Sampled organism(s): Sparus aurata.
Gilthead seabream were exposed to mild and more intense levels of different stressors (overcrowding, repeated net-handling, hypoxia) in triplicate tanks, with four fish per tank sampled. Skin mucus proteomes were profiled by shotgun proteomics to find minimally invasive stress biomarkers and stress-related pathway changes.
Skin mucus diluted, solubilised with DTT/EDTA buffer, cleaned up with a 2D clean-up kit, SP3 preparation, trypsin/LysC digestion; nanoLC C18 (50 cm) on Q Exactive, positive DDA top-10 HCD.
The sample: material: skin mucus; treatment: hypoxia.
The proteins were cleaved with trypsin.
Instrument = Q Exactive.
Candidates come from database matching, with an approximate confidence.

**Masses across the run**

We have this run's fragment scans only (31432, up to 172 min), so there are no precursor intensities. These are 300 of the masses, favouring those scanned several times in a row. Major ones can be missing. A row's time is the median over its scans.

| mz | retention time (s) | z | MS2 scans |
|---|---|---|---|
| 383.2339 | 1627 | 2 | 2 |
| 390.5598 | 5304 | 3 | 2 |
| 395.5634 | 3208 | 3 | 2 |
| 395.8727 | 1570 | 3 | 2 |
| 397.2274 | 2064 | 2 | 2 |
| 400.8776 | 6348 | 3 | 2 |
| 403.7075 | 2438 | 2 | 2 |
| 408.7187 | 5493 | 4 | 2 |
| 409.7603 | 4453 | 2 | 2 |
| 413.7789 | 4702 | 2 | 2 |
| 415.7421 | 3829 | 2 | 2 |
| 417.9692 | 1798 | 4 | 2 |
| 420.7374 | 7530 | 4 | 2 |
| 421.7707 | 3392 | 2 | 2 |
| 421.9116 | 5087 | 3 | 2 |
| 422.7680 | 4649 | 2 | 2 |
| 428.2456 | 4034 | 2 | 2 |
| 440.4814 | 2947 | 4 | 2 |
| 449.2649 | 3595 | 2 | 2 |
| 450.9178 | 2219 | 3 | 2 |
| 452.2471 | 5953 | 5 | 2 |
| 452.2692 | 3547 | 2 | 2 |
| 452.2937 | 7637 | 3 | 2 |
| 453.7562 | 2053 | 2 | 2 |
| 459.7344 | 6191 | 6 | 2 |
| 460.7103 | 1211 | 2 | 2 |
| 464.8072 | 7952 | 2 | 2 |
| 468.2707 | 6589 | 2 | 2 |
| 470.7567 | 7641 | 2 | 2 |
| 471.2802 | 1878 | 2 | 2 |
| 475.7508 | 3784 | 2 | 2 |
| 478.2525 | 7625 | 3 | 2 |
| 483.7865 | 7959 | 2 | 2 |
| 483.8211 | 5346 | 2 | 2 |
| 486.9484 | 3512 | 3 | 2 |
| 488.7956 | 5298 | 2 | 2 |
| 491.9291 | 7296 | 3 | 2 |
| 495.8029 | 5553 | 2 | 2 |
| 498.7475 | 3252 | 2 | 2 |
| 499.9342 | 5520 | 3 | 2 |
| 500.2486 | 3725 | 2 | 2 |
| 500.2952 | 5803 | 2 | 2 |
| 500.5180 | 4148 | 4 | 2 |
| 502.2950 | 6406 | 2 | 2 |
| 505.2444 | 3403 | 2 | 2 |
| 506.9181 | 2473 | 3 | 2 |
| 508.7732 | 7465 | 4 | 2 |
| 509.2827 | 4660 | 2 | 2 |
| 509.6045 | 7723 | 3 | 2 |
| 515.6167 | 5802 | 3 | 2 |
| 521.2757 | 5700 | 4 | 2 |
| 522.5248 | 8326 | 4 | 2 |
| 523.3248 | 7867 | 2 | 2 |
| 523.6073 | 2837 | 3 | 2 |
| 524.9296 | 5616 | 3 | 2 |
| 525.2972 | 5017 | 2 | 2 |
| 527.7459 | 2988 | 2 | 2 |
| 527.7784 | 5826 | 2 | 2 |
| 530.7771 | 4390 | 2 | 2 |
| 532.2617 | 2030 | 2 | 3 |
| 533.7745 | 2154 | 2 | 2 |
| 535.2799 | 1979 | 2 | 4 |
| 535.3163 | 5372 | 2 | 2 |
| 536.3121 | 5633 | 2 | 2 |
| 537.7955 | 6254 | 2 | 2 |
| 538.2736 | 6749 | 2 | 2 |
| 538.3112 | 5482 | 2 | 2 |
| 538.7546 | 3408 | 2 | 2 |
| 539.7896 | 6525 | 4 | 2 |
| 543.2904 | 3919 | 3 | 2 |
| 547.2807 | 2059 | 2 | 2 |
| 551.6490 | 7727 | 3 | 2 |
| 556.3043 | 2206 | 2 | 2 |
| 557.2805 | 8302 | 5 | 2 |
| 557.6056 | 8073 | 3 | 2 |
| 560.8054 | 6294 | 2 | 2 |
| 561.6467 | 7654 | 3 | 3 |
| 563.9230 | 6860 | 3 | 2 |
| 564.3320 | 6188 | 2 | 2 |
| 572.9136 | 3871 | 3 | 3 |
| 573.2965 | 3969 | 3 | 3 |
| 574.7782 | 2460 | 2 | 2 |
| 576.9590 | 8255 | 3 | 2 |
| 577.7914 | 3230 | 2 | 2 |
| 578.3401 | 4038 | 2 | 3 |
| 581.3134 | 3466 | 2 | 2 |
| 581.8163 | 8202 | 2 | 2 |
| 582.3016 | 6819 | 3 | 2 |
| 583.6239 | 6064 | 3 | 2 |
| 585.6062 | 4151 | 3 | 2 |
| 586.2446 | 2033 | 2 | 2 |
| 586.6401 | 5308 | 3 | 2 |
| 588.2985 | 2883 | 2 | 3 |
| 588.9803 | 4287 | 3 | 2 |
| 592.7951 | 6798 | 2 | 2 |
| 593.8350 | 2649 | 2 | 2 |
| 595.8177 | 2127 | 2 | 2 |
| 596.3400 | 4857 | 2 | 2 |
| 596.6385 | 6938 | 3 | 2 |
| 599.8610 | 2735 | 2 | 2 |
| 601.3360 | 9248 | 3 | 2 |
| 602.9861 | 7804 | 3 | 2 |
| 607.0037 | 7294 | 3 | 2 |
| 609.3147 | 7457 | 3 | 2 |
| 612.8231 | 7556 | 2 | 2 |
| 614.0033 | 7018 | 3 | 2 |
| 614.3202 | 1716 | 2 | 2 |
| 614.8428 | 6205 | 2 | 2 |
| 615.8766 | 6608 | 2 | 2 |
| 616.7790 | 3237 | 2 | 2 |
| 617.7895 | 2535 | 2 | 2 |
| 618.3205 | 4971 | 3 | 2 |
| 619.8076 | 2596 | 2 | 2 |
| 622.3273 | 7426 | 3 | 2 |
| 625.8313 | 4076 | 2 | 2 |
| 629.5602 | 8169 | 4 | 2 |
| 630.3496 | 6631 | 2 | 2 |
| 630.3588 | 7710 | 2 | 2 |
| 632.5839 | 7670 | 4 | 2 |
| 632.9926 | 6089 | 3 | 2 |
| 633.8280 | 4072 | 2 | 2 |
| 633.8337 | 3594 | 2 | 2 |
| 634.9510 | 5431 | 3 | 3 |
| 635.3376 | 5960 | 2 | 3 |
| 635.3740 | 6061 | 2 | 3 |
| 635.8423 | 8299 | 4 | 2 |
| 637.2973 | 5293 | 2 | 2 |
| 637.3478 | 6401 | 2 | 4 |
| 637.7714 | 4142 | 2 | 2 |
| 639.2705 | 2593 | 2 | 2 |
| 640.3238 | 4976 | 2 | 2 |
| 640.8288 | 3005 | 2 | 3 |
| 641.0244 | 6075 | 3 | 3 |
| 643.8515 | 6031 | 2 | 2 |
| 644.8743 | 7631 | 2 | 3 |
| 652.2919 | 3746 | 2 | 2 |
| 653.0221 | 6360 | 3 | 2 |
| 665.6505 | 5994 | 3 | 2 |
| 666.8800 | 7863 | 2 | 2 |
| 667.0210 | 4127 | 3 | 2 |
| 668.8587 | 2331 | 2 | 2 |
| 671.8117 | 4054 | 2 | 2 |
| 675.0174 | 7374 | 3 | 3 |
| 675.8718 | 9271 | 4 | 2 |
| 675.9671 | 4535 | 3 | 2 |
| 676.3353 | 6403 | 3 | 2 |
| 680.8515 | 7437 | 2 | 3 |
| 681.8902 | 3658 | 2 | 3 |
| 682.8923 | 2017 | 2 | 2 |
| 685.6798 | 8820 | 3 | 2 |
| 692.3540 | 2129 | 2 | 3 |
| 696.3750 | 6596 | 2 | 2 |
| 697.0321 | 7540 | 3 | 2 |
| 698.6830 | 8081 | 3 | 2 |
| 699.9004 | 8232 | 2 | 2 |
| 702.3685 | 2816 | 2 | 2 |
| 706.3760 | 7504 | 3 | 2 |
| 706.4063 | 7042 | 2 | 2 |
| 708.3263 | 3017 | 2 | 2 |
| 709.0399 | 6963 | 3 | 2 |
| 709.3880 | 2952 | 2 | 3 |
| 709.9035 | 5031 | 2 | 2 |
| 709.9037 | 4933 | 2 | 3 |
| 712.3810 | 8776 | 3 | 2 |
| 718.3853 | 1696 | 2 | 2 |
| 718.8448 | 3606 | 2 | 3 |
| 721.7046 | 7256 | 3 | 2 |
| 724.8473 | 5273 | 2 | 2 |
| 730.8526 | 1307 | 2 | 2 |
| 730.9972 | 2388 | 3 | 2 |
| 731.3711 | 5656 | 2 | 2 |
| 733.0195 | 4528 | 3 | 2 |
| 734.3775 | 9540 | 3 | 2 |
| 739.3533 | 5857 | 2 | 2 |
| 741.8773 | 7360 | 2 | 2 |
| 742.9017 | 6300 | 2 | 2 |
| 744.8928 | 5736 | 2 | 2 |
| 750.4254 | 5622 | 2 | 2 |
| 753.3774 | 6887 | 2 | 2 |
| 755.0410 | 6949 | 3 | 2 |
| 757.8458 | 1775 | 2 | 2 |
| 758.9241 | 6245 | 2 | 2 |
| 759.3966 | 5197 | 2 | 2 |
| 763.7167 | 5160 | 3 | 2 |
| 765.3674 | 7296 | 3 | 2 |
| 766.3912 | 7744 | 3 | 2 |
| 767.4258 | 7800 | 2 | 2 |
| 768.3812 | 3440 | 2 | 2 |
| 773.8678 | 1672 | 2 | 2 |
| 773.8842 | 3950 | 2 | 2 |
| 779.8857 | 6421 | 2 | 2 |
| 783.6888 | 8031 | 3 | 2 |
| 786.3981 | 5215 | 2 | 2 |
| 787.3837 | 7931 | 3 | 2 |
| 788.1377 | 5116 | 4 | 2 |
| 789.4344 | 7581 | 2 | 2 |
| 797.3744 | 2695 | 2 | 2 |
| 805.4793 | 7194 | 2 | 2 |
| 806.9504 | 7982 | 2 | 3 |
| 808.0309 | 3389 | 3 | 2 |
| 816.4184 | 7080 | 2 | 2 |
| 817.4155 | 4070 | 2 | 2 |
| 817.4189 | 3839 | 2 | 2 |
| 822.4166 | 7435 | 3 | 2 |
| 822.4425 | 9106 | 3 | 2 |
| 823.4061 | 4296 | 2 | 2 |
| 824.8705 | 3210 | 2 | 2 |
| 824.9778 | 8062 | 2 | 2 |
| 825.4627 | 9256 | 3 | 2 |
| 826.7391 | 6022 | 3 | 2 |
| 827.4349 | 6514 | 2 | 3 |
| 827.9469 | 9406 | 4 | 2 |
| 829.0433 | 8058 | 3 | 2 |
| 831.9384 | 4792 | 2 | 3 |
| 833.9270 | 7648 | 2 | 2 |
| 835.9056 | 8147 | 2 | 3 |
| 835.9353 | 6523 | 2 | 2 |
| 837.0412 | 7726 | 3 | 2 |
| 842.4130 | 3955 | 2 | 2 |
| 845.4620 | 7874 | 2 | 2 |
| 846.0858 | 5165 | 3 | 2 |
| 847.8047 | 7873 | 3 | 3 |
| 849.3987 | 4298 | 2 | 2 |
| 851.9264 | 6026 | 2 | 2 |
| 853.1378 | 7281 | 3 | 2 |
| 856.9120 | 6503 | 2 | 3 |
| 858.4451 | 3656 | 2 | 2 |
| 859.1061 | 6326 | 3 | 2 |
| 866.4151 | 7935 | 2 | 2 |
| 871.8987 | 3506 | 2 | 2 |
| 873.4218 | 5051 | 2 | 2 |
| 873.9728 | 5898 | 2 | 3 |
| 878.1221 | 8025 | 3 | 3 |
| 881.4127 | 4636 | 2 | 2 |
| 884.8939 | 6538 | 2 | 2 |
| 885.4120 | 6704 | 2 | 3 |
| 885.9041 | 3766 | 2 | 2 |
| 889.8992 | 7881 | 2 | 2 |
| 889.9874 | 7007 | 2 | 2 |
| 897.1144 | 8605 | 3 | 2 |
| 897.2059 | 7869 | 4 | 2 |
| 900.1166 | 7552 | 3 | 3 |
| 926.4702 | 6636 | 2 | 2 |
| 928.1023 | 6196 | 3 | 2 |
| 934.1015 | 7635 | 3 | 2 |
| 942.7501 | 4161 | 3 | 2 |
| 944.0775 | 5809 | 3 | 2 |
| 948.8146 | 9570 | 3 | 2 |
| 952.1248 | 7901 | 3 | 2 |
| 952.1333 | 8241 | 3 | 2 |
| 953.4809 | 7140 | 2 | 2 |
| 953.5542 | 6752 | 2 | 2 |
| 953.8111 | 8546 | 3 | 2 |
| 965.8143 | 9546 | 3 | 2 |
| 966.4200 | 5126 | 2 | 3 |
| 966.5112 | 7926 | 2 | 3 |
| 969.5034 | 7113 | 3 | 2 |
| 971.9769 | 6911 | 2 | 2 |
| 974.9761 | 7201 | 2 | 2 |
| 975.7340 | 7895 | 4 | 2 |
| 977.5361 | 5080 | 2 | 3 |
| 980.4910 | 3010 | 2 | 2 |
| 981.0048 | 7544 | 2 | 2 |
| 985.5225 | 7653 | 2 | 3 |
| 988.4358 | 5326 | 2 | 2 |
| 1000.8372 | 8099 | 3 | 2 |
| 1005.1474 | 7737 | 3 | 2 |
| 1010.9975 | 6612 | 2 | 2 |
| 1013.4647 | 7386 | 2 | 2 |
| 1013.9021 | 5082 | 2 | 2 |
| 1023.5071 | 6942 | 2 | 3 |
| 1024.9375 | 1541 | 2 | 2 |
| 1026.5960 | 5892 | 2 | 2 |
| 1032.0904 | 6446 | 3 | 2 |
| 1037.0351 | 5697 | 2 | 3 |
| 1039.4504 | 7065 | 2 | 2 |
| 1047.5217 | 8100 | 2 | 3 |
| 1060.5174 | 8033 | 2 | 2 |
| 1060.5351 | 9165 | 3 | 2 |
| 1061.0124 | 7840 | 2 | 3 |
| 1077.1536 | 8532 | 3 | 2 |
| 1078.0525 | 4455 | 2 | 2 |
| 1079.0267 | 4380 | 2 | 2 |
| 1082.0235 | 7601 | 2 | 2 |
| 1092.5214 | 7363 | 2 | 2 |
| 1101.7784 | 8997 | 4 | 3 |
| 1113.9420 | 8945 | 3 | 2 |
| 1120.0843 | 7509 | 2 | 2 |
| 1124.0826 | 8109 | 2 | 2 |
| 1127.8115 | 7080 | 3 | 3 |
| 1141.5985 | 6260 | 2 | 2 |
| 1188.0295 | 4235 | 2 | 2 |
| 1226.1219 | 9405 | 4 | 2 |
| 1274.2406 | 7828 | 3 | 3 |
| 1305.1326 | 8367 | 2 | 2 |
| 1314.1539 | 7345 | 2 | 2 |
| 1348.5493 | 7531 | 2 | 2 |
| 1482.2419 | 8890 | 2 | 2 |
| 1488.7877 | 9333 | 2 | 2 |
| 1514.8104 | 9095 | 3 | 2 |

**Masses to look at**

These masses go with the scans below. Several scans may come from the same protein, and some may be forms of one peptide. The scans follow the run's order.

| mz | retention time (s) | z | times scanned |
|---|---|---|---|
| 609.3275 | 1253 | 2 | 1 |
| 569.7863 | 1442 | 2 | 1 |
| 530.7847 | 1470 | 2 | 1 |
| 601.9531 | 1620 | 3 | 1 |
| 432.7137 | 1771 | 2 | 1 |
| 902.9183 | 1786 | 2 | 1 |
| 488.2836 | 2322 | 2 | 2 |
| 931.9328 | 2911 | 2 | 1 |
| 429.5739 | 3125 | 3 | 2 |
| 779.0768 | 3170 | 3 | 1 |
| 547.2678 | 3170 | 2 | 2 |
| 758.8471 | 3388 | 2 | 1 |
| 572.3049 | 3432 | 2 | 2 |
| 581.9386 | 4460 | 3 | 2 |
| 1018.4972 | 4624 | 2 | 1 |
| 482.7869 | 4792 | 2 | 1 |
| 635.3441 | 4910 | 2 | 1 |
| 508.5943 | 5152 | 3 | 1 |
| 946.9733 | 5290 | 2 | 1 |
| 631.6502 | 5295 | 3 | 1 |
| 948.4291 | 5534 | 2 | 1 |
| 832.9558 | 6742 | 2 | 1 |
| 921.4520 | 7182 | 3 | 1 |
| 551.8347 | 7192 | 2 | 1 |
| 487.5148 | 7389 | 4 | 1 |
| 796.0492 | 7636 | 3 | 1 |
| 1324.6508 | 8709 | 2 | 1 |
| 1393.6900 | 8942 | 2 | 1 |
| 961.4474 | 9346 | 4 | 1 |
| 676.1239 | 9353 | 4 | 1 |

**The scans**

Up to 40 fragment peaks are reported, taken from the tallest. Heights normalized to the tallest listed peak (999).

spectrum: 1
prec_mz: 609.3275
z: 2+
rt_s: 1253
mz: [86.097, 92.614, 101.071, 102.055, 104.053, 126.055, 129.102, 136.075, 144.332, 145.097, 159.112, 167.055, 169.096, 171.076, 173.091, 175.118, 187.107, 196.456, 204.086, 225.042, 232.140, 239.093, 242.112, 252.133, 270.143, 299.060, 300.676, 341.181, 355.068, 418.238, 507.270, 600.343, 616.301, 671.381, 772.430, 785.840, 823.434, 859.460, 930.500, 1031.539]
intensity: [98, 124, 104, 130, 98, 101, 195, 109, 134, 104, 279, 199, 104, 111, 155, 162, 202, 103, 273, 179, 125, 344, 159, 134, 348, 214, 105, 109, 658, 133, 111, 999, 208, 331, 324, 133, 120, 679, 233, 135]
Ion assignments:
imm Q: 101.07
int. TA-CO: 145.10
a(2)+: 159.11
b(2)-H2O+: 169.10
int. TA: 173.09
y(1)+: 175.12
b(2)+: 187.11
b(3)-H2O+: 270.14
b(4)-H2O+: 341.18
y(10)-H2O++: 507.27
y(5)+: 600.34
y(6)+: 671.38
y(7)+: 772.43
y(8)+: 859.46
y(9)+: 930.50
y(10)+: 1031.54
Putative IDs:
1. VSTASTAPQTVR - 99%
Source protein: Si:dkey-219c3.2 (LOC115586894, A0A671TFJ2)

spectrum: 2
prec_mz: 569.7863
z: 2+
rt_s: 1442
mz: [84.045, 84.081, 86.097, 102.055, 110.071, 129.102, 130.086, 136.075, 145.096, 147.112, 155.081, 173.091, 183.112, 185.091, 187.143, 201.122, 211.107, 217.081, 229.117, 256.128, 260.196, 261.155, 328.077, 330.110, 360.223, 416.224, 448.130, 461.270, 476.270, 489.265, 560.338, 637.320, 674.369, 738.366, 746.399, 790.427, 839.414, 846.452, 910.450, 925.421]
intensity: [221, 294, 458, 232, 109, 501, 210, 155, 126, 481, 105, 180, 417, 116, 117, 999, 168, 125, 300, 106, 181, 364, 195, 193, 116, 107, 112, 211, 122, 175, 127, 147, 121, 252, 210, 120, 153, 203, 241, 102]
Ion assignments:
imm E-H2O: 84.05
imm K-NH3: 84.08
imm L/I: 86.10
a(1)+: 102.06
y(1)-H2O+: 129.10
y(1)-NH3+: 130.09
int. AT-CO: 145.10
y(1)+: 147.11
int. AT-H2O: 155.08
int. AT: 173.09
a(2)+: 201.12
b(2)-H2O+: 211.11
b(2)+: 229.12
y(2)+: 260.20
y(5)+: 637.32
y(6)-CH4SO+: 674.37
y(6)+: 738.37
y(7)+: 839.41
y(8)-CH4SO+: 846.45
y(8)+: 910.45
Putative IDs:
1. EVATTEM(ox)TLK - 99%
Source protein: Keratin, type I cytoskeletal 13-like (LOC115576003, A0A671WE89) (or a close relative)

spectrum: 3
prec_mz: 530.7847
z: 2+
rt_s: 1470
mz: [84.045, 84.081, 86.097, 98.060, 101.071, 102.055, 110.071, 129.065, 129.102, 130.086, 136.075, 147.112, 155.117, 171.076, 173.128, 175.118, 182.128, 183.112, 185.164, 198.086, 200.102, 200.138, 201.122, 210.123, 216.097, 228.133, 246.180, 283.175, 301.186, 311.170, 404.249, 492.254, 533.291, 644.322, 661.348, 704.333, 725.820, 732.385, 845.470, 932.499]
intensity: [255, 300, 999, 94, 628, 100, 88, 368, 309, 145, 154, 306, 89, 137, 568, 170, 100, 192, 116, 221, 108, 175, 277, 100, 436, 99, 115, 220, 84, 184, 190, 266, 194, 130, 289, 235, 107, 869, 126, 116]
Ion assignments:
imm E-H2O: 84.05
imm K-NH3: 84.08
imm L/I: 86.10
a(2)+: 101.07
imm E: 102.06
b(2)+: 129.07
y(1)-H2O+: 129.10
y(1)-NH3+: 130.09
y(1)+: 147.11
int. SL-CO: 173.13
int. SL-H2O: 183.11
b(3)-H2O+: 198.09
int. AQ: 200.10
int. SL: 201.12
b(3)+: 216.10
y(2)+: 246.18
b(4)-H2O+: 311.17
y(4)+: 404.25
y(5)+: 533.29
y(6)-NH3+: 644.32
y(6)+: 661.35
y(7)+: 732.39
y(8)+: 845.47
y(9)+: 932.50
Putative IDs:
1. GASLAQESAVK - 99%
Source protein: tRNA (cytosine(34)-C(5))-methyltransferase (NSUN2, A0A671UYM9)

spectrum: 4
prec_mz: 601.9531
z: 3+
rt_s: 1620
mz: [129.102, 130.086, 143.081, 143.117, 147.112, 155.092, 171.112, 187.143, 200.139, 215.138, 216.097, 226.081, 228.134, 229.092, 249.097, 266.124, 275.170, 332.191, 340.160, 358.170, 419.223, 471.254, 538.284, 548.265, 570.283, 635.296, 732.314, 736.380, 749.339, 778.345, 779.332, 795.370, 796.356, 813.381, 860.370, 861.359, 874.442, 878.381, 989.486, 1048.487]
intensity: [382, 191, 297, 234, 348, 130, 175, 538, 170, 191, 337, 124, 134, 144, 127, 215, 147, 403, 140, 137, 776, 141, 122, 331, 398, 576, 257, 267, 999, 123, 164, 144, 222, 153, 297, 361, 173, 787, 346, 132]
Ion assignments:
y(1)-H2O+: 129.10
y(1)-NH3+: 130.09
b(2)+: 143.08
int. GL-CO: 143.12
y(1)+: 147.11
int. GL: 171.11
y(2)-H2O+: 200.14
int. TN: 216.10
int. NI: 228.13
int. NN: 229.09
y(6)-NH3++: 266.12
y(3)+: 275.17
y(4)+: 332.19
b(4)-H2O+: 340.16
b(4)+: 358.17
y(5)+: 419.22
b(5)+: 471.25
y(6)+: 548.27
y(7)+: 635.30
y(8)-NH3+: 732.31
y(8)+: 749.34
b(9)-H2O+: 795.37
b(9)-NH3+: 796.36
b(9)+: 813.38
y(9)-H2O+: 860.37
y(9)-NH3+: 861.36
y(9)+: 878.38
y(11)+: 1048.49
Putative IDs:
1. AATNINNGGLENSESGGAK - 99%
Source protein: Amine oxidase (LOC115589981, A0A671U7Z9)

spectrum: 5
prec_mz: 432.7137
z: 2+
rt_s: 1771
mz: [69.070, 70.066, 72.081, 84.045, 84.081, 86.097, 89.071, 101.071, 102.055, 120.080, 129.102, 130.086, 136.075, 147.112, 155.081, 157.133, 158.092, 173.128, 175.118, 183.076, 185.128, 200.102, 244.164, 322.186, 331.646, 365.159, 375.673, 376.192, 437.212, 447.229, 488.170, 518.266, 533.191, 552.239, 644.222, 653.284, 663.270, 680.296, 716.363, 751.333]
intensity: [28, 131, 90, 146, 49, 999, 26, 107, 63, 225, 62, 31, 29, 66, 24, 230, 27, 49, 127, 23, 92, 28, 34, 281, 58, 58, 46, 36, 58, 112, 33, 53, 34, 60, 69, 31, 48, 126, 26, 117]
Ion assignments:
imm Q-NH3: 84.05
imm L/I: 86.10
imm Q: 101.07
imm F: 120.08
a(2)+: 157.13
y(1)-NH3+: 158.09
y(1)+: 175.12
b(2)+: 185.13
int. AQ: 200.10
y(2)+: 322.19
y(5)-H2O++: 331.65
y(3)+: 437.21
y(4)+: 552.24
y(5)-NH3+: 663.27
y(5)+: 680.30
y(6)+: 751.33
Putative IDs:
1. LAQDDFR - 99%
Source protein: Keratin, type I cytoskeletal 13-like (LOC115576003, A0A671WE89) (or a close relative)

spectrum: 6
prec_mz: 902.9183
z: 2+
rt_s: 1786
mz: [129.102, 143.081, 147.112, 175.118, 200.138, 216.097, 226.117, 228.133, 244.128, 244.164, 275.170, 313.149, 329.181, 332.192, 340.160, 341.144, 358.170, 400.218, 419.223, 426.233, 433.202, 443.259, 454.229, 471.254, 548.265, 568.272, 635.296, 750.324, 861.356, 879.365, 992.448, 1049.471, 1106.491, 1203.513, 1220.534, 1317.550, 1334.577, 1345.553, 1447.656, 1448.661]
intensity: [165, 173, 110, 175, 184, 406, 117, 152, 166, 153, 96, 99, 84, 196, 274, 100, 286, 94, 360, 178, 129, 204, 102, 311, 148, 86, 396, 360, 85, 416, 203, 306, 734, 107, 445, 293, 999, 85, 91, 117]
Relative to scan 4, this peptide measures about 0.98 Da heavier. The peaks in common include that scan's b(4)+, b(5)+, y(1)+, y(3)+, y(4)+, y(5)+, y(6)+ and y(7)+. Shifted by that mass: scan 4's y(8)+ to 750.32, y(9)+ to 879.37, y(11)+ to 1049.47.
Ion assignments:
y(1)-H2O+: 129.10
b(2)+: 143.08
y(1)+: 147.11
y(2)-H2O+: 200.14
int. TN: 216.10
b(3)-H2O+: 226.12
int. NI: 228.13
b(3)+: 244.13
y(3)+: 275.17
int. TNI: 329.18
y(4)+: 332.19
b(4)-H2O+: 340.16
b(4)-NH3+: 341.14
b(4)+: 358.17
int. ATNI: 400.22
y(5)+: 419.22
a(5)+: 443.26
b(5)-NH3+: 454.23
b(5)+: 471.25
y(6)+: 548.27
b(6)-NH3+: 568.27
y(7)+: 635.30
y(8)+: 750.32
y(9)-H2O+: 861.36
y(9)+: 879.37
y(10)+: 992.45
y(11)+: 1049.47
y(12)+: 1106.49
y(13)-NH3+: 1203.51
y(13)+: 1220.53
y(14)-NH3+: 1317.55
y(14)+: 1334.58
y(15)+: 1447.66
y(15)+ 13C: 1448.66
Putative IDs:
1. AATNINNGGLEN(deam)SESGGAK - 99%
Source protein: Amine oxidase (LOC115589981, A0A671U7Z9)

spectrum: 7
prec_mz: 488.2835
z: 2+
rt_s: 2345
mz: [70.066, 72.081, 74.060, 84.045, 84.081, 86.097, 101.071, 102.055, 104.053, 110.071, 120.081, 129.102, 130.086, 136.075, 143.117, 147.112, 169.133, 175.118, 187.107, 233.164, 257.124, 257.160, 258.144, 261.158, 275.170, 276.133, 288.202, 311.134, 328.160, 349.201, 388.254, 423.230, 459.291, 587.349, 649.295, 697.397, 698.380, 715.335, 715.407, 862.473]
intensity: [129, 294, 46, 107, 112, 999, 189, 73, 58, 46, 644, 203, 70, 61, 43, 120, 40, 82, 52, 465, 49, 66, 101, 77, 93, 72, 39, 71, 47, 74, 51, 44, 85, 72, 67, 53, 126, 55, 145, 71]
Ion assignments:
imm Q-NH3: 84.05
imm K-NH3: 84.08
imm L/I: 86.10
imm Q: 101.07
imm F: 120.08
y(1)-H2O+: 129.10
y(1)-NH3+: 130.09
y(1)+: 147.11
a(2)+: 233.16
int. QQ: 257.12
y(2)-H2O+: 257.16
y(2)-NH3+: 258.14
b(2)+: 261.16
y(2)+: 275.17
int. FQ: 276.13
int. QQA: 328.16
y(3)+: 388.25
y(7)-NH3++: 423.23
y(4)+: 459.29
y(5)+: 587.35
y(6)-NH3+: 698.38
y(6)+: 715.41
y(7)+: 862.47
Putative IDs:
1. LFQQAIQK - 99%
Source protein: Amine oxidase (LOC115589981, A0A671U7Z9)

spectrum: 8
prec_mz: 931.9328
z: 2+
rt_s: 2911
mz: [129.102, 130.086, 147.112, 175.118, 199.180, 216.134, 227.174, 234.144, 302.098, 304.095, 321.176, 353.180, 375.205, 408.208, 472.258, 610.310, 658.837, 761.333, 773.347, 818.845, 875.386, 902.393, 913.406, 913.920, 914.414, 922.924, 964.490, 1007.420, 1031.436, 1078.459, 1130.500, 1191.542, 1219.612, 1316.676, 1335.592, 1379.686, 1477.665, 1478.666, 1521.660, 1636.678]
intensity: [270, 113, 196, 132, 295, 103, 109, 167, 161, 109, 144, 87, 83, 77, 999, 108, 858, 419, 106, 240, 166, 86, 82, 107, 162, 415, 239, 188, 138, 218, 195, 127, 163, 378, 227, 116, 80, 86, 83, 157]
Ion assignments: none made
Putative IDs: unknown

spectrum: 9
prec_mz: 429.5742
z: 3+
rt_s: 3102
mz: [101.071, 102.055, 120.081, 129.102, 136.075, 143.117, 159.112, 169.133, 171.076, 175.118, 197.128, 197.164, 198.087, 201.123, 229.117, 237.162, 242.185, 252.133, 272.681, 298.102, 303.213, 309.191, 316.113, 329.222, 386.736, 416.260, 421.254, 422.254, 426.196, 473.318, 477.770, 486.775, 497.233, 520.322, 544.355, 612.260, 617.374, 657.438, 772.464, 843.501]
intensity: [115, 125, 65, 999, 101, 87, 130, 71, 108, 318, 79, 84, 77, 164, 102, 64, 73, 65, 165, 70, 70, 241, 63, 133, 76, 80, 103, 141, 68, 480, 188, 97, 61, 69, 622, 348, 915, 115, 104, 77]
Ion assignments:
a(1)+: 101.07
imm E: 102.06
y(1)+: 175.12
b(2)-H2O+: 198.09
int. VE-CO: 201.12
int. VE: 229.12
y(4)++: 237.16
int. LK: 242.19
y(5)++: 272.68
int. EAD-H2O: 298.10
y(2)+: 303.21
int. EAD: 316.11
y(6)++: 329.22
y(7)++: 386.74
y(8)++: 422.25
b(4)-H2O+: 426.20
y(4)+: 473.32
y(9)-H2O++: 477.77
y(9)++: 486.78
b(5)-H2O+: 497.23
y(5)+: 544.36
b(6)-H2O+: 612.26
y(6)+: 657.44
y(7)+: 772.46
y(8)+: 843.50
Putative IDs:
1. QSVEADIAGLKR - 99%
Source protein: Keratin 15 (krt94, A0A671TYG0) (or a close relative)

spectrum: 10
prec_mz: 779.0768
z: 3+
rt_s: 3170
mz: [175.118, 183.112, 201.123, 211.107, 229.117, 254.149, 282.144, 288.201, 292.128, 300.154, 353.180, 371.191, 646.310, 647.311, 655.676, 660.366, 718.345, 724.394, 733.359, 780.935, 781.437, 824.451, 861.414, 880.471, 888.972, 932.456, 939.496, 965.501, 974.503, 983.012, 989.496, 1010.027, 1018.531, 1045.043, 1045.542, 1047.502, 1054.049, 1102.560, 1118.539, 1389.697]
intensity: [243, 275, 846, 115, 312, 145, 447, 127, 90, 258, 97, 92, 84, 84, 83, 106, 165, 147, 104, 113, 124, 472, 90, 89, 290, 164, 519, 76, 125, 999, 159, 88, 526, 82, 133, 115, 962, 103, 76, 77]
Ion assignments:
y(1)+: 175.12
a(2)+: 201.12
b(2)-H2O+: 211.11
b(2)+: 229.12
b(3)-H2O+: 282.14
b(3)+: 300.15
b(4)-H2O+: 353.18
b(4)+: 371.19
y(11)++: 660.37
y(12)++: 724.39
y(13)++: 780.94
y(13)++ 13C: 781.44
y(14)++: 824.45
y(15)++: 888.97
y(16)++: 939.50
y(17)-NH3++: 974.50
y(17)++: 983.01
y(18)++: 1018.53
y(19)-H2O++: 1045.04
y(19)-NH3++: 1045.54
y(19)++: 1054.05
Putative IDs:
1. EVAASTESLQTSKSEITEIRR - 99%
Source protein: Keratin 15 (krt94, A0A671TYG0) (or a close relative)

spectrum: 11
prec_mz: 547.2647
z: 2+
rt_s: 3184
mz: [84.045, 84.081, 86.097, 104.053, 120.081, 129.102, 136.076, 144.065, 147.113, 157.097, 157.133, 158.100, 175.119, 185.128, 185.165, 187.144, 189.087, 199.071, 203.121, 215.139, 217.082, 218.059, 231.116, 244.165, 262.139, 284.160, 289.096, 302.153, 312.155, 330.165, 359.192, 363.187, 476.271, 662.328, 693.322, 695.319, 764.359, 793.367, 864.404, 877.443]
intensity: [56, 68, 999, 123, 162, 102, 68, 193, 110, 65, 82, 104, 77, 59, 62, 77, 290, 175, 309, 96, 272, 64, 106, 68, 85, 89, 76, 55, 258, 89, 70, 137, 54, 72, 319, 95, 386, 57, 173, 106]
Ion assignments:
imm K-NH3: 84.08
imm L/I: 86.10
y(1)-H2O+: 129.10
y(1)+: 147.11
int. LA-CO: 157.13
int. LA: 185.13
int. TL-CO: 187.14
a(2)+: 189.09
b(2)-H2O+: 199.07
int. TL: 215.14
b(2)+: 217.08
int. GC(cam): 218.06
y(2)+: 262.14
int. AGC(cam): 289.10
b(3)-H2O+: 312.16
b(3)+: 330.17
y(3)+: 363.19
y(4)+: 476.27
y(6)+: 693.32
y(7)+: 764.36
y(8)+: 877.44
Putative IDs:
1. DTLAGC(cam)LTDK - 99%
Source protein: Amine oxidase (LOC115589981, A0A671U7Z9)

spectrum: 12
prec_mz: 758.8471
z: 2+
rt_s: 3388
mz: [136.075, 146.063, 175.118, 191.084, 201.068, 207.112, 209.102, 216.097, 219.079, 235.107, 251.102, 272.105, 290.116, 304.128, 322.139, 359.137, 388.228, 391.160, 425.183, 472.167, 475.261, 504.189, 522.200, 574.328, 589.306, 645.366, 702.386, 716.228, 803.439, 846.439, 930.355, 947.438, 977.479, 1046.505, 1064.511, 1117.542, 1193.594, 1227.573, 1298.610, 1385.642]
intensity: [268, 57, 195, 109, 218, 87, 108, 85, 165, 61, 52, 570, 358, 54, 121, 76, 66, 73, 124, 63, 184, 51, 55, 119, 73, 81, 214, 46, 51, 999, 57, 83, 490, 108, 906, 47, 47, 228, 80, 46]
Ion assignments:
imm Y: 136.08
y(1)+: 175.12
a(2)+: 191.08
b(2)-H2O+: 201.07
int. AY-CO: 207.11
b(2)+: 219.08
int. AY: 235.11
int. YS: 251.10
b(3)-H2O+: 272.11
b(3)+: 290.12
int. SAY-H2O: 304.13
int. SAY: 322.14
y(4)+: 388.23
y(5)+: 475.26
b(5)-H2O+: 522.20
y(6)+: 574.33
y(7)+: 645.37
y(8)+: 702.39
y(10)+: 846.44
y(11)+: 977.48
y(12)-H2O+: 1046.51
y(12)+: 1064.51
y(13)+: 1227.57
y(14)+: 1298.61
y(15)+: 1385.64
Putative IDs:
1. MSAYSMSGGAVSGGVR - 99%
Source protein: Keratin, type I cytoskeletal 13-like (LOC115576003, A0A671WE89) (or a close relative)

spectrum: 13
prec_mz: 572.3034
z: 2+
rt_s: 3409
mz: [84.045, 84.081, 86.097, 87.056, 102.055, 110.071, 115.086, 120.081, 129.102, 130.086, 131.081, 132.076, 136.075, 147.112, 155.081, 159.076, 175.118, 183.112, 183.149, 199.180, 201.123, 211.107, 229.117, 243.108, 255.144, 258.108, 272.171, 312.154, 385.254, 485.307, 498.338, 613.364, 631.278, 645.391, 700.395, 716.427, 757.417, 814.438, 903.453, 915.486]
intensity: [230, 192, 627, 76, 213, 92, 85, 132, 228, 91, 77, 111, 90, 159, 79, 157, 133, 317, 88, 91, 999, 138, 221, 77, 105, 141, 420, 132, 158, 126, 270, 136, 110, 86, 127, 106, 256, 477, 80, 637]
Ion assignments:
imm E-H2O: 84.05
imm L/I: 86.10
a(1)+: 102.06
int. TG-CO: 131.08
int. TG: 159.08
y(1)+: 175.12
a(2)+: 201.12
b(2)-H2O+: 211.11
b(2)+: 229.12
y(2)-NH3+: 255.14
y(2)+: 272.17
b(3)-H2O+: 312.15
y(3)+: 385.25
y(4)+: 498.34
y(5)+: 613.36
y(6)+: 700.40
y(7)+: 757.42
y(8)+: 814.44
y(9)+: 915.49
Putative IDs:
1. EVTGGSDLLPR - 99%
Source protein: Amine oxidase (LOC115589981, A0A671U7Z9)

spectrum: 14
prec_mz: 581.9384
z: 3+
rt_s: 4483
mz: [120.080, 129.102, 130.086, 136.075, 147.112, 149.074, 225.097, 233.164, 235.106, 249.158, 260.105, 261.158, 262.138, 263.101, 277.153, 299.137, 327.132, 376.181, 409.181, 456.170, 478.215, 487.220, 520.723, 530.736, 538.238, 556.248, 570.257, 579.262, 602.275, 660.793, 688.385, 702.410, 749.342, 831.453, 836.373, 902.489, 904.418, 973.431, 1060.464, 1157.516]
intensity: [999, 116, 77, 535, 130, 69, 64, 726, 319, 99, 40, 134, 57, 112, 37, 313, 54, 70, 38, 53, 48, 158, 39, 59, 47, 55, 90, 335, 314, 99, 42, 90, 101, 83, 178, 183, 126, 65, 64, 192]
Ion assignments:
imm F: 120.08
y(1)-H2O+: 129.10
y(1)-NH3+: 130.09
imm Y: 136.08
y(1)+: 147.11
int. SH: 225.10
a(2)+: 233.16
int. SF: 235.11
int. IY-CO: 249.16
b(2)+: 261.16
y(2)+: 262.14
int. IY: 277.15
int. YY-CO: 299.14
int. YY: 327.13
y(3)+: 376.18
int. PSHS: 409.18
int. PEND: 456.17
y(8)-H2O++: 478.22
y(8)++: 487.22
y(9)++: 530.74
int. PSHSF: 556.25
y(10)-H2O++: 570.26
y(10)++: 579.26
y(5)+: 602.28
y(11)++: 660.79
y(6)+: 749.34
y(7)+: 836.37
y(8)+: 973.43
y(9)+: 1060.46
y(10)+: 1157.52
Putative IDs:
1. FIYYPSHSFPENDK - 99%
Source protein: Amine oxidase (LOC115589981, A0A671U7Z9)

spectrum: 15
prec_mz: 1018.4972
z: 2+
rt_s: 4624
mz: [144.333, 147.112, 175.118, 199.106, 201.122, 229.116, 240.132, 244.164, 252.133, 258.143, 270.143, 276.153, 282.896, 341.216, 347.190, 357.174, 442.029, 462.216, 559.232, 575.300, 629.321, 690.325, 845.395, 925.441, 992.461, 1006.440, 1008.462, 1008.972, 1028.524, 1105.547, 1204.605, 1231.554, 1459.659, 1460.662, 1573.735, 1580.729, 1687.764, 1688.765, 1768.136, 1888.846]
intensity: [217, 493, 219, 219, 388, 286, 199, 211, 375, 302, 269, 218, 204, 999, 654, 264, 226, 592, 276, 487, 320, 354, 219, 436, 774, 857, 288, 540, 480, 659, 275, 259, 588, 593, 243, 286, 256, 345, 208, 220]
Ion assignments:
y(1)+: 147.11
y(2)+: 244.16
int. PTA-H2O: 252.13
int. PTA: 270.14
y(3)+: 341.22
int. PTAS: 357.17
int. PTASSD: 559.23
y(6)+: 629.32
y(8)+: 845.40
y(18)++: 925.44
y(9)+: 992.46
y(10)+: 1105.55
y(11)+: 1204.61
y(15)+: 1580.73
Putative IDs:
1. SVPTASSDSVIFTDSSNPPK - 99%
Source protein: non-specific serine/threonine protein kinase (A0A671VHS5)
Further peaks fit a co-eluting peptide: EVTEFERDPQLDIDAEK, 2+, precursor 1017.49. Ions: b(2)+ 229.12, y(2)+ 276.15, y(3)+ 347.19, y(4)+ 462.22, y(5)+ 575.30, y(6)+ 690.33, b(8)+ 1006.44, y(9)+ 1028.52, b(10)+ 1231.55, b(12)+ 1459.66, b(14)+ 1687.76

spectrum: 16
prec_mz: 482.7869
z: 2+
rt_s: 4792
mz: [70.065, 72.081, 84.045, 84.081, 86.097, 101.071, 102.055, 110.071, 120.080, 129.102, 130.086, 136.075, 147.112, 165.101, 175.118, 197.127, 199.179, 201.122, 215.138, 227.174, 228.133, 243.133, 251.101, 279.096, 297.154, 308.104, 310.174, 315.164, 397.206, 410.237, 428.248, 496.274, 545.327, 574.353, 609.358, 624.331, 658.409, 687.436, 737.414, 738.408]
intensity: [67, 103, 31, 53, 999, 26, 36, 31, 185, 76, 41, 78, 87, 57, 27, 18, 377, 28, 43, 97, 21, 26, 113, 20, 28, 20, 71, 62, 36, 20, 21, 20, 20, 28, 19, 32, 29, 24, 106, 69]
Ion assignments:
imm V: 72.08
imm E-H2O: 84.05
imm K-NH3: 84.08
imm L/I: 86.10
imm E: 102.06
y(1)-H2O+: 129.10
y(1)-NH3+: 130.09
imm Y: 136.08
y(1)+: 147.11
a(2)+: 199.18
int. LE-CO: 215.14
b(2)+: 227.17
int. LE: 243.13
int. SY: 251.10
y(2)+: 310.17
y(3)+: 397.21
y(4)+: 496.27
y(5)+: 609.36
Putative IDs:
1. LLEIVSYK - 90%
Source protein: Ubiquitin carboxyl-terminal hydrolase 7 (USP7, A0A671XKD7)

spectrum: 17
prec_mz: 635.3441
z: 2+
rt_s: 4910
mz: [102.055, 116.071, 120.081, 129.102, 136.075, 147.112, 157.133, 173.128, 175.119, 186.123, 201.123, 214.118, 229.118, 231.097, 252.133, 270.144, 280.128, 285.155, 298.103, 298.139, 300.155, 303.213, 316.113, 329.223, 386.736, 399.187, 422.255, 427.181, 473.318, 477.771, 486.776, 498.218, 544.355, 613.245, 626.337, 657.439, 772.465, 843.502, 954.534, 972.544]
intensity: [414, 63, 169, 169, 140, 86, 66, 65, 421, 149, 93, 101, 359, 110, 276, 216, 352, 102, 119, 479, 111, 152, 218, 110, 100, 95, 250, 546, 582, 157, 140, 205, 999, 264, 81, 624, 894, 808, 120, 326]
Relative to scan 9, this peptide measures about 17.03 Da lighter. The peaks in common include scan 9's y(5)+, y(6)+, y(6)++, y(7)+, y(7)++, y(8)+, y(8)++ and y(9)++.
Ion assignments:
imm E: 102.06
y(1)+: 175.12
int. VE-CO: 201.12
int. VE: 229.12
a(3)+: 270.14
b(3)-H2O+: 280.13
int. EAD-H2O: 298.10
b(3)+: 298.14
int. VEA: 300.16
y(2)+: 303.21
int. EAD: 316.11
y(6)++: 329.22
y(7)++: 386.74
a(4)+: 399.19
y(8)++: 422.26
b(4)+: 427.18
y(4)+: 473.32
y(9)-H2O++: 477.77
y(9)++: 486.78
b(5)+: 498.22
y(5)+: 544.36
b(6)+: 613.25
precursor-H2O++: 626.34
y(6)+: 657.44
y(7)+: 772.47
y(8)+: 843.50
y(9)-H2O+: 954.53
y(9)+: 972.54
Putative IDs:
1. (pyro)-QSVEADIAGLKR - 99%
Source protein: Keratin 15 (krt94, A0A671TYG0) (or a close relative)

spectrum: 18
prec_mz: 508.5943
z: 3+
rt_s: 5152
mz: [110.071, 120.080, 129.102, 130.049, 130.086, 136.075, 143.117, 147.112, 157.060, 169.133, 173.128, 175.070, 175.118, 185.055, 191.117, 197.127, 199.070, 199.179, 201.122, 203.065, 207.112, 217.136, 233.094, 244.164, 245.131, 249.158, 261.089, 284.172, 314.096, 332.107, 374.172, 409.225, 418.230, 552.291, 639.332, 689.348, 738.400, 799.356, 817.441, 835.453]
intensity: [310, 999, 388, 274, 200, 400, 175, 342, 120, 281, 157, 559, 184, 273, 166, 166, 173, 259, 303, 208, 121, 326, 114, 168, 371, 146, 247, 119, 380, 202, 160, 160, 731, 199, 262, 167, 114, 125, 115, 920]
Ion assignments:
imm H: 110.07
imm F: 120.08
y(1)-H2O+: 129.10
y(1)-NH3+: 130.09
y(1)+: 147.11
int. PV-CO: 169.13
a(2)+: 175.07
b(2)-H2O+: 185.06
int. PV: 197.13
b(2)+: 203.07
int. ML-CO: 217.14
int. EM-CO: 233.09
int. ML: 245.13
int. EM: 261.09
y(2)+: 284.17
b(3)-H2O+: 314.10
b(3)+: 332.11
int. EML: 374.17
y(7)++: 418.23
int. PVAHF: 552.29
y(5)+: 639.33
int. PVAHFH: 689.35
y(6)+: 738.40
y(7)+: 835.45
Putative IDs:
1. DSEMLIPVAHFHK - 99%
Source protein: Ubiquitin carboxyl-terminal hydrolase 7 (USP7, A0A671XKD7)

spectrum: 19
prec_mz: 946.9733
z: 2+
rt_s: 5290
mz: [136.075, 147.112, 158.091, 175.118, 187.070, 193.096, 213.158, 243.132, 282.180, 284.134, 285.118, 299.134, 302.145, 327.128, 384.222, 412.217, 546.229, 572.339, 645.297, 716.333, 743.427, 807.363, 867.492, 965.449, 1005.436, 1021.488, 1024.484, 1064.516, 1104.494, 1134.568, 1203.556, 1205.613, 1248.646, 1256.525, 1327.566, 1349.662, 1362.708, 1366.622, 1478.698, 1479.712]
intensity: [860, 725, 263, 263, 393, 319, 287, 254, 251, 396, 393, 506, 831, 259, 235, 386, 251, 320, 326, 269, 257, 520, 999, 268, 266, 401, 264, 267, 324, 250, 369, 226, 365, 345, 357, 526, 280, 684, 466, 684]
Ion assignments:
imm Y: 136.08
y(1)+: 147.11
b(5)+: 546.23
b(6)+: 645.30
b(7)+: 716.33
y(11)+: 965.45
y(12)+: 1064.52
y(14)+: 1248.65
Putative IDs:
1. GTSYHVAIVGAGMAGMTAAK - 90%
Source protein: Amine oxidase (LOC115589981, A0A671U7Z9)

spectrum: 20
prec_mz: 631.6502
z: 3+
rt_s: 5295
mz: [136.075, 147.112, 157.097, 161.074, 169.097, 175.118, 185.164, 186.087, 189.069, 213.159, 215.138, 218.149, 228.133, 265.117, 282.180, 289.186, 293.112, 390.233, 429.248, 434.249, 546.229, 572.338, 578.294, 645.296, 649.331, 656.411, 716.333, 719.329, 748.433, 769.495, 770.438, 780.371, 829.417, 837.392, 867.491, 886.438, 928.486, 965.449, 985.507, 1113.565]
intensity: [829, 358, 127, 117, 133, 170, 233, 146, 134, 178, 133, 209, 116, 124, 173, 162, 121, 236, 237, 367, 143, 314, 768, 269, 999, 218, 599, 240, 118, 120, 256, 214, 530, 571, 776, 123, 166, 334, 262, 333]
Same neutral mass as scan 19, in a different charge state and at about the same time. The peaks in common include that scan's b(5)+, b(6)+, b(7)+, y(1)+ and y(11)+.
Ion assignments:
imm Y: 136.08
y(1)+: 147.11
int. VG: 157.10
int. GM-CO: 161.07
int. IV-CO: 185.16
int. GAG: 186.09
int. GM: 189.07
int. IV: 213.16
y(2)+: 218.15
int. VGA: 228.13
y(3)+: 289.19
y(4)+: 390.23
b(5)+: 546.23
y(6)+: 578.29
b(6)+: 645.30
y(7)+: 649.33
b(7)+: 716.33
y(8)+: 780.37
b(8)+: 829.42
y(9)+: 837.39
b(9)+: 928.49
y(11)+: 965.45
b(10)+: 985.51
b(12)+: 1113.57
Putative IDs:
1. GTSYHVAIVGAGMAGMTAAK - 99%
Source protein: Amine oxidase (LOC115589981, A0A671U7Z9)

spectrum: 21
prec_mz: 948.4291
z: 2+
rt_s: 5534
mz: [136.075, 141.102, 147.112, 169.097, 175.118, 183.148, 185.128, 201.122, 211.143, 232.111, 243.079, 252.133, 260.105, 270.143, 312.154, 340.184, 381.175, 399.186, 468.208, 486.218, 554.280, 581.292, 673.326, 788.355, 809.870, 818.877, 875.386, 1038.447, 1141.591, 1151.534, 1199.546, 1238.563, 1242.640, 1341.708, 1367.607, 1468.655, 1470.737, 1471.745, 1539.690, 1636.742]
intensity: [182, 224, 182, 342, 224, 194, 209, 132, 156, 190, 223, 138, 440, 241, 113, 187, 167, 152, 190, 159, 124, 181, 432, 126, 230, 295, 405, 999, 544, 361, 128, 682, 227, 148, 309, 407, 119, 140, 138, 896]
Ion assignments:
imm Y: 136.08
int. PA-CO: 141.10
int. PA: 169.10
y(1)+: 175.12
int. SI: 201.12
a(2)+: 232.11
int. PAT-H2O: 252.13
b(2)+: 260.11
int. PAT: 270.14
int. PATE: 399.19
int. PATES: 486.22
y(5)+: 673.33
y(6)+: 788.36
y(14)-H2O++: 809.87
y(14)++: 818.88
y(7)+: 875.39
y(8)+: 1038.45
y(9)+: 1151.53
y(10)+: 1238.56
y(11)+: 1367.61
y(12)+: 1468.66
y(13)+: 1539.69
y(14)+: 1636.74
Putative IDs:
1. VC(cam)PATESIYSDSFYTR - 99%
Source protein: Ubiquitin-like modifier-activating enzyme 6 (UBA6, A0A671UDF8)

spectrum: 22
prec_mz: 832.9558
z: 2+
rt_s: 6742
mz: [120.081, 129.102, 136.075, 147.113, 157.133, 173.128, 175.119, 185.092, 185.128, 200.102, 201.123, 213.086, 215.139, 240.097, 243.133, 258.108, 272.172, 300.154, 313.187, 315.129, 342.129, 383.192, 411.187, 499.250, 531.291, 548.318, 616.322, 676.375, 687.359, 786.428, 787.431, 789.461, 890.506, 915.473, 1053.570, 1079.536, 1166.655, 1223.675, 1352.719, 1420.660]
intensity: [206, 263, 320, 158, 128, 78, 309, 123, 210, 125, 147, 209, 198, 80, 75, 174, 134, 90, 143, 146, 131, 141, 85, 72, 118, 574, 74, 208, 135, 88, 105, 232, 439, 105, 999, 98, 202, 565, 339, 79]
Ion assignments:
imm Y: 136.08
a(2)+: 157.13
y(1)+: 175.12
b(2)+: 185.13
int. AQ: 200.10
int. TL: 215.14
int. QE-H2O: 240.10
int. QE: 258.11
int. EGI: 300.15
b(3)+: 313.19
int. QEG: 315.13
b(5)+: 499.25
y(4)-NH3+: 531.29
y(4)+: 548.32
y(5)+: 676.38
y(6)+: 789.46
y(7)+: 890.51
y(8)+: 1053.57
y(9)+: 1166.66
y(10)+: 1223.68
y(11)+: 1352.72
Putative IDs:
1. LAQEGIYTLQPYIR - 99%
Source protein: tRNA (cytosine(34)-C(5))-methyltransferase (NSUN2, A0A671UYM9)

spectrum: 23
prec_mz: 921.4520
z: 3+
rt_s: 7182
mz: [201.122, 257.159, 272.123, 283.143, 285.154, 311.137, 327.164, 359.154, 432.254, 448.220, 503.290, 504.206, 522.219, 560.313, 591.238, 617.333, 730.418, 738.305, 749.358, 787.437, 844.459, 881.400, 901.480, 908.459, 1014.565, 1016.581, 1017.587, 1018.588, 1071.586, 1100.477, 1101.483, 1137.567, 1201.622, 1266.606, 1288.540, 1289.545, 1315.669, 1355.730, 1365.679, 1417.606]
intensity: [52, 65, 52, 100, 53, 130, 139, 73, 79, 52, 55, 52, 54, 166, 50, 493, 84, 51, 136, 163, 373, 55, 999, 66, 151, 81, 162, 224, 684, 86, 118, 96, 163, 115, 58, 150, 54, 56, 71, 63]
Ion assignments:
int. TV: 201.12
y(2)-NH3+: 257.16
b(3)-H2O+: 272.12
int. GGGI: 285.15
b(4)-H2O+: 359.15
y(4)+: 432.25
y(5)+: 503.29
b(5)-H2O+: 522.22
y(6)+: 560.31
y(7)+: 617.33
y(8)+: 730.42
y(9)+: 787.44
y(10)+: 844.46
y(11)+: 901.48
y(12)+: 1014.57
y(13)+: 1071.59
b(13)-H2O+: 1288.54
y(17)+: 1355.73
Putative IDs:
1. TSTSYSFR(cit)SSSGGTGGGIGLGGGLGGAGTVR - 40%
2. another sequence or form - 60%
Source protein: Keratin 15 (krt94, A0A671TYG0) (or a close relative), if the peptide is right

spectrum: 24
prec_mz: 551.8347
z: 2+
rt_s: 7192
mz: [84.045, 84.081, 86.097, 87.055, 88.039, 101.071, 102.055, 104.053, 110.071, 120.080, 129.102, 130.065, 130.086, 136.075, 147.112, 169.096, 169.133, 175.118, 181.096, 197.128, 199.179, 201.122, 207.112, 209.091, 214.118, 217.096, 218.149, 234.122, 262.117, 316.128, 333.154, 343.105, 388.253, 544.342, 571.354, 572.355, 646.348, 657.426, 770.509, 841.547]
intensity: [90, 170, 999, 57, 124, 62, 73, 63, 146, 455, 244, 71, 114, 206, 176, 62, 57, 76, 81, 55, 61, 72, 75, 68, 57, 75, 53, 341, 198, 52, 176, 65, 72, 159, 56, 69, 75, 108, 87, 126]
Ion assignments:
imm K-NH3: 84.08
imm L/I: 86.10
a(1)+: 87.06
imm F: 120.08
y(1)-H2O+: 129.10
y(1)-NH3+: 130.09
y(1)+: 147.11
y(2)-NH3+: 201.12
int. GVG: 214.12
y(2)+: 218.15
a(2)+: 234.12
b(2)+: 262.12
b(3)-NH3+: 316.13
b(3)+: 333.15
y(4)+: 388.25
y(6)+: 544.34
y(7)+: 657.43
y(8)+: 770.51
y(9)+: 841.55
Putative IDs:
1. NFALLGVGLAK - 99%
Source protein: Ubiquitin-like modifier-activating enzyme 6 (UBA6, A0A671UDF8)

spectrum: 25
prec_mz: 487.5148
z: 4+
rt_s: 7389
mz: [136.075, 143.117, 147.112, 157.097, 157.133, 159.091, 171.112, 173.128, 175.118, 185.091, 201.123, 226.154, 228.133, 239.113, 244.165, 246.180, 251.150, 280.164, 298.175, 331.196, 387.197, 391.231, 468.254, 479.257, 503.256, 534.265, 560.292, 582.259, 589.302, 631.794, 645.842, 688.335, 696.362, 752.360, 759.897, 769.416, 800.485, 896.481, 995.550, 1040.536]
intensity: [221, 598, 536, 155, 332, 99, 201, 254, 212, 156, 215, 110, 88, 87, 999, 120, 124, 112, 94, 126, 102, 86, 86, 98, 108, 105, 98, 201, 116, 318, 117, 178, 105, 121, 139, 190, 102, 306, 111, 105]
Ion assignments:
y(1)+: 147.11
b(2)+: 157.10
y(3)++: 173.13
y(2)+: 246.18
b(11)++: 631.79
y(7)+: 800.49
Putative IDs:
1. VGLTHIMEHEDVIQVVK - 90%
Source protein: Developmentally-regulated GTP-binding protein 2 (DRG2, A0A671X2H4)

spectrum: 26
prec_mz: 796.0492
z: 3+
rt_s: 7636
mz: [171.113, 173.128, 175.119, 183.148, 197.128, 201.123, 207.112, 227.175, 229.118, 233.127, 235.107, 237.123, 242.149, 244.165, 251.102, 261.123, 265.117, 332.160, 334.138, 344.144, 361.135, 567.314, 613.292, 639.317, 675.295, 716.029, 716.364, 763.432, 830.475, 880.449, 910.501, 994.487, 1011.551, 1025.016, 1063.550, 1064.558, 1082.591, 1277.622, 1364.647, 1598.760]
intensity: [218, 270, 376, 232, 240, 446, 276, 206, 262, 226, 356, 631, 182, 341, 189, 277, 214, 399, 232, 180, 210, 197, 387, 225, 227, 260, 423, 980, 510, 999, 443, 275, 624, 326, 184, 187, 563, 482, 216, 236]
Ion assignments:
a(2)+: 201.12
b(2)+: 229.12
int. PYA: 332.16
b(3)+: 344.14
y(5)+: 613.29
y(11)++: 639.32
b(6)+: 675.30
y(8)+: 880.45
y(9)+: 994.49
y(11)+: 1277.62
y(12)+: 1364.65
y(14)+: 1598.76
Putative IDs:
1. IDDPYAISFSPWNPAVHEEAK - 90%
Source protein: Akt interacting protein (AKTIP, A0A671WE61)
Further peaks fit a co-eluting peptide: ASSDFATFPVSSFVK, 2+, precursor 795.40. Ions: b(4)+ 361.14, y(5)+ 567.31, y(7)+ 763.43, y(8)+ 910.50, y(9)+ 1011.55, y(10)+ 1082.59

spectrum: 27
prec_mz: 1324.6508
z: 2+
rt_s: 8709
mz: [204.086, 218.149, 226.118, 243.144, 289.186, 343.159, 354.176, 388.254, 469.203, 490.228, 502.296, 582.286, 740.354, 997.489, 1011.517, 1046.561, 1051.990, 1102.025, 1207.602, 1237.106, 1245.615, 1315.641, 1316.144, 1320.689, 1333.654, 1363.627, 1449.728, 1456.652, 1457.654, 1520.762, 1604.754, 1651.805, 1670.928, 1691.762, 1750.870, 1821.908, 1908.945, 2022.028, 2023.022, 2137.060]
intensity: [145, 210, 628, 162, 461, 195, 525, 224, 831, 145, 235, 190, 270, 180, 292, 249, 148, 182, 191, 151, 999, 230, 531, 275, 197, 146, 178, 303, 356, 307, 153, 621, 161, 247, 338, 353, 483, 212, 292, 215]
Ion assignments:
y(2)+: 218.15
int. PQ: 226.12
y(3)+: 289.19
int. ENV: 343.16
int. PQQ: 354.18
y(4)+: 388.25
int. PQQD: 469.20
y(5)+: 502.30
int. PQQDL: 582.29
b(7)+: 740.35
b(10)+: 997.49
y(18)++: 1011.52
y(10)+: 1207.60
y(22)-NH3++: 1237.11
y(22)++: 1245.62
precursor-H2O++: 1315.64
precursor-NH3++: 1316.14
y(11)+: 1320.69
y(12)+: 1449.73
y(13)+: 1520.76
y(14)+: 1651.81
y(15)+: 1750.87
y(16)+: 1821.91
y(17)+: 1908.95
y(18)+: 2022.03
y(18)+ 13C: 2023.02
y(19)+: 2137.06
Putative IDs:
1. ASPQQDLSAVMAEIREQYENVAAK - 99%
Source protein: Keratin 15 (krt94, A0A671TYG0) (or a close relative)

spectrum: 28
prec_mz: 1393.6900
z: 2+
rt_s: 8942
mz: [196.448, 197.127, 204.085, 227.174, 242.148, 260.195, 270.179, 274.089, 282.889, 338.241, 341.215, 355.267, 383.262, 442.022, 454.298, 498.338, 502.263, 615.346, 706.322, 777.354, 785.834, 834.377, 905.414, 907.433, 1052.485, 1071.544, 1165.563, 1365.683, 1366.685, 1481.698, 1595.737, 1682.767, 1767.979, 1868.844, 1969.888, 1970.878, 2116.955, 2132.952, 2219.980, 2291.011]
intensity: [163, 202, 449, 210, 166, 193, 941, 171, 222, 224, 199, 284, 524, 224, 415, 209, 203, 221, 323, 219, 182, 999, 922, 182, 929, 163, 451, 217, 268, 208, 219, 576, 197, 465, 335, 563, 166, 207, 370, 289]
Ion assignments:
int. LL: 227.17
y(2)+: 260.20
b(3)+: 270.18
a(4)+: 355.27
b(4)+: 383.26
y(6)+: 706.32
y(7)+: 777.35
y(8)+: 834.38
y(9)+: 905.41
y(10)+: 1052.49
y(11)+: 1165.56
y(13)+: 1365.68
y(13)+ 13C: 1366.69
y(15)+: 1595.74
y(16)+: 1682.77
y(17)+: 1868.84
y(18)+: 1969.89
y(18)+ 13C: 1970.88
y(19)+: 2132.95
y(20)+: 2219.98
y(21)+: 2291.01
Putative IDs:
1. IGVLLASYTWSDDSLLFAGASDEDLK - 99%
Source protein: Amine oxidase (LOC115589981, A0A671U7Z9)

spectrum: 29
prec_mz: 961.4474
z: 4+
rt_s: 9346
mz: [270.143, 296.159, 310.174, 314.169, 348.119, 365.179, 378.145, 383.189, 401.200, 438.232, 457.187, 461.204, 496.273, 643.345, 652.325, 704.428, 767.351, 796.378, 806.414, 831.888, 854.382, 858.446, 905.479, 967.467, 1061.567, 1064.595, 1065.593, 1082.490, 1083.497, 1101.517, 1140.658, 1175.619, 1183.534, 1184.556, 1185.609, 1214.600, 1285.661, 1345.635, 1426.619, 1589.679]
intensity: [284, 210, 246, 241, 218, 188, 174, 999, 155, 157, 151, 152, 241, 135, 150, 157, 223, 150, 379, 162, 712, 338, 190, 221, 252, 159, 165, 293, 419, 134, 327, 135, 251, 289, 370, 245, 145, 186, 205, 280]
Ion assignments:
y(2)+: 310.17
int. SEM: 348.12
int. ALSE: 401.20
y(3)+: 438.23
int. LSEM: 461.20
b(6)+: 643.35
y(5)+: 652.33
y(6)+: 767.35
y(7)+: 854.38
y(8)+: 967.47
y(9)+: 1082.49
b(10)-H2O+: 1083.50
b(10)+: 1101.52
y(10)+: 1183.53
b(11)+: 1214.60
b(12)+: 1345.64
y(12)+: 1426.62
y(13)+: 1589.68
Putative IDs:
1. MIGDLLNEQSLMYTALSEMIYDQTDISDDVQYK - 90%
Source protein: Amine oxidase (LOC115589981, A0A671U7Z9)

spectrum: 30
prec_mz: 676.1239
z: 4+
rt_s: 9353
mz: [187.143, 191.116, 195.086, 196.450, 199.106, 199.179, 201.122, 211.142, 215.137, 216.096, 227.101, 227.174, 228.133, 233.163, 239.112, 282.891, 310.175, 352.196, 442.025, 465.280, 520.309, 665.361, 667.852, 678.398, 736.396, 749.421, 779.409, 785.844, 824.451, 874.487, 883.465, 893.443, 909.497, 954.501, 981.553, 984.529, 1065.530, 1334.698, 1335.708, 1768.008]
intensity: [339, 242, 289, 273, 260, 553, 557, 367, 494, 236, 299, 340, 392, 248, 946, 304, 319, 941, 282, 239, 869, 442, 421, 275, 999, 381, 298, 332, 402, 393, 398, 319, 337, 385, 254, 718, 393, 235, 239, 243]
Ion assignments: none made
Putative IDs: unassigned

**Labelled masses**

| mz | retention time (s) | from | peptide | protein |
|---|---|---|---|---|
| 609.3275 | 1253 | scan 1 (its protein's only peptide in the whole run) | VSTASTAPQTVR | Si:dkey-219c3.2 (A0A671TFJ2) (rests on one peptide) |
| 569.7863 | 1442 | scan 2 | EVATTEM(ox)TLK | Keratin, type I cytoskeletal 13-like (A0A671WE89) (or a close relative) |
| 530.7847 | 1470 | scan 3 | GASLAQESAVK | NSUN2 |
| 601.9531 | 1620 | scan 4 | AATNINNGGLENSESGGAK | Amine oxidase (A0A671U7Z9) |
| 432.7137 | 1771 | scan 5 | LAQDDFR | Keratin, type I cytoskeletal 13-like (A0A671WE89) (or a close relative) |
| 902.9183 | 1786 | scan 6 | AATNINNGGLEN(deam)SESGGAK | Amine oxidase (A0A671U7Z9) |
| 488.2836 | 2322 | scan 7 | LFQQAIQK | Amine oxidase (A0A671U7Z9) |
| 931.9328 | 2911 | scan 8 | no label | - |
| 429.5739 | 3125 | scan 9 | QSVEADIAGLKR | krt94 (or a close relative) |
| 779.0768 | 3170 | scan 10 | EVAASTESLQTSKSEITEIRR | krt94 (or a close relative) |
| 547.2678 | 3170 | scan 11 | DTLAGC(cam)LTDK | Amine oxidase (A0A671U7Z9) |
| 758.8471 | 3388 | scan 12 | MSAYSMSGGAVSGGVR | Keratin, type I cytoskeletal 13-like (A0A671WE89) (or a close relative) |
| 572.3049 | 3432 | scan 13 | EVTGGSDLLPR | Amine oxidase (A0A671U7Z9) |
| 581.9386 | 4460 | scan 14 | FIYYPSHSFPENDK | Amine oxidase (A0A671U7Z9) |
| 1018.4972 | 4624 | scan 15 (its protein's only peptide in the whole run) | SVPTASSDSVIFTDSSNPPK | non-specific serine/threonine protein kinase (A0A671VHS5) (rests on one peptide) |
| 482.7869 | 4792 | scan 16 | LLEIVSYK | USP7 |
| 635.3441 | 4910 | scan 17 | (pyro)-QSVEADIAGLKR | krt94 (or a close relative) |
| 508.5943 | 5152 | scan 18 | DSEMLIPVAHFHK | USP7 |
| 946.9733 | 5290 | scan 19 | GTSYHVAIVGAGMAGMTAAK | Amine oxidase (A0A671U7Z9) |
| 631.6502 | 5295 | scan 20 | GTSYHVAIVGAGMAGMTAAK | Amine oxidase (A0A671U7Z9) |
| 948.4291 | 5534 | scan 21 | VC(cam)PATESIYSDSFYTR | UBA6 |
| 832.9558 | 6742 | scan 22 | LAQEGIYTLQPYIR | NSUN2 |
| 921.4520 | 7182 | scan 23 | TSTSYSFR(cit)SSSGGTGGGIGLGGGLGGAGTVR (only a guess) | krt94 (or a close relative), if the peptide is right |
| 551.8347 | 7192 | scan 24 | NFALLGVGLAK | UBA6 |
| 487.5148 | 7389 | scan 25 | VGLTHIMEHEDVIQVVK | DRG2 |
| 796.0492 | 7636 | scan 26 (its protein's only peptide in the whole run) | IDDPYAISFSPWNPAVHEEAK | AKTIP (rests on one peptide) |
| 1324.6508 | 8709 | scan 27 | ASPQQDLSAVMAEIREQYENVAAK | krt94 (or a close relative) |
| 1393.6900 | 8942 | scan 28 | IGVLLASYTWSDDSLLFAGASDEDLK | Amine oxidase (A0A671U7Z9) |
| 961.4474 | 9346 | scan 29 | MIGDLLNEQSLMYTALSEMIYDQTDISDDVQYK | Amine oxidase (A0A671U7Z9) |
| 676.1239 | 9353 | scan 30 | no label | - |

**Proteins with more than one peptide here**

- Scans 2, 5 and 12: 3 peptides of Keratin, type I cytoskeletal 13-like (LOC115576003, A0A671WE89). These scans cover residues 24-39, 181-187 and 302-311 of its 409 residues.
- Scans 3 and 22: 2 peptides of tRNA (cytosine(34)-C(5))-methyltransferase (NSUN2, A0A671UYM9). These scans cover residues 487-497 and 603-616 of its 759 residues.
- Scans 4, 6, 7, 11, 13, 14, 19, 20, 28 and 29: 8 peptides of Amine oxidase (LOC115589981, A0A671U7Z9). These scans cover residues 46-55, 72-91, 197-204, 243-286, 397-436 and 519-537 of its 542 residues.
- Scans 9, 10, 17 and 27: 3 peptides of Keratin 15 (krt94, A0A671TYG0). These scans cover residues 211-222, 273-296 and 315-335 of its 457 residues. Scan 23 may belong here too.
- Scans 16 and 18: 2 peptides of Ubiquitin carboxyl-terminal hydrolase 7 (USP7, A0A671XKD7). These scans cover residues 934-941 and 978-990 of its 1095 residues.
- Scans 21 and 24: 2 peptides of Ubiquitin-like modifier-activating enzyme 6 (UBA6, A0A671UDF8). These scans cover residues 443-453 and 510-525 of its 1021 residues.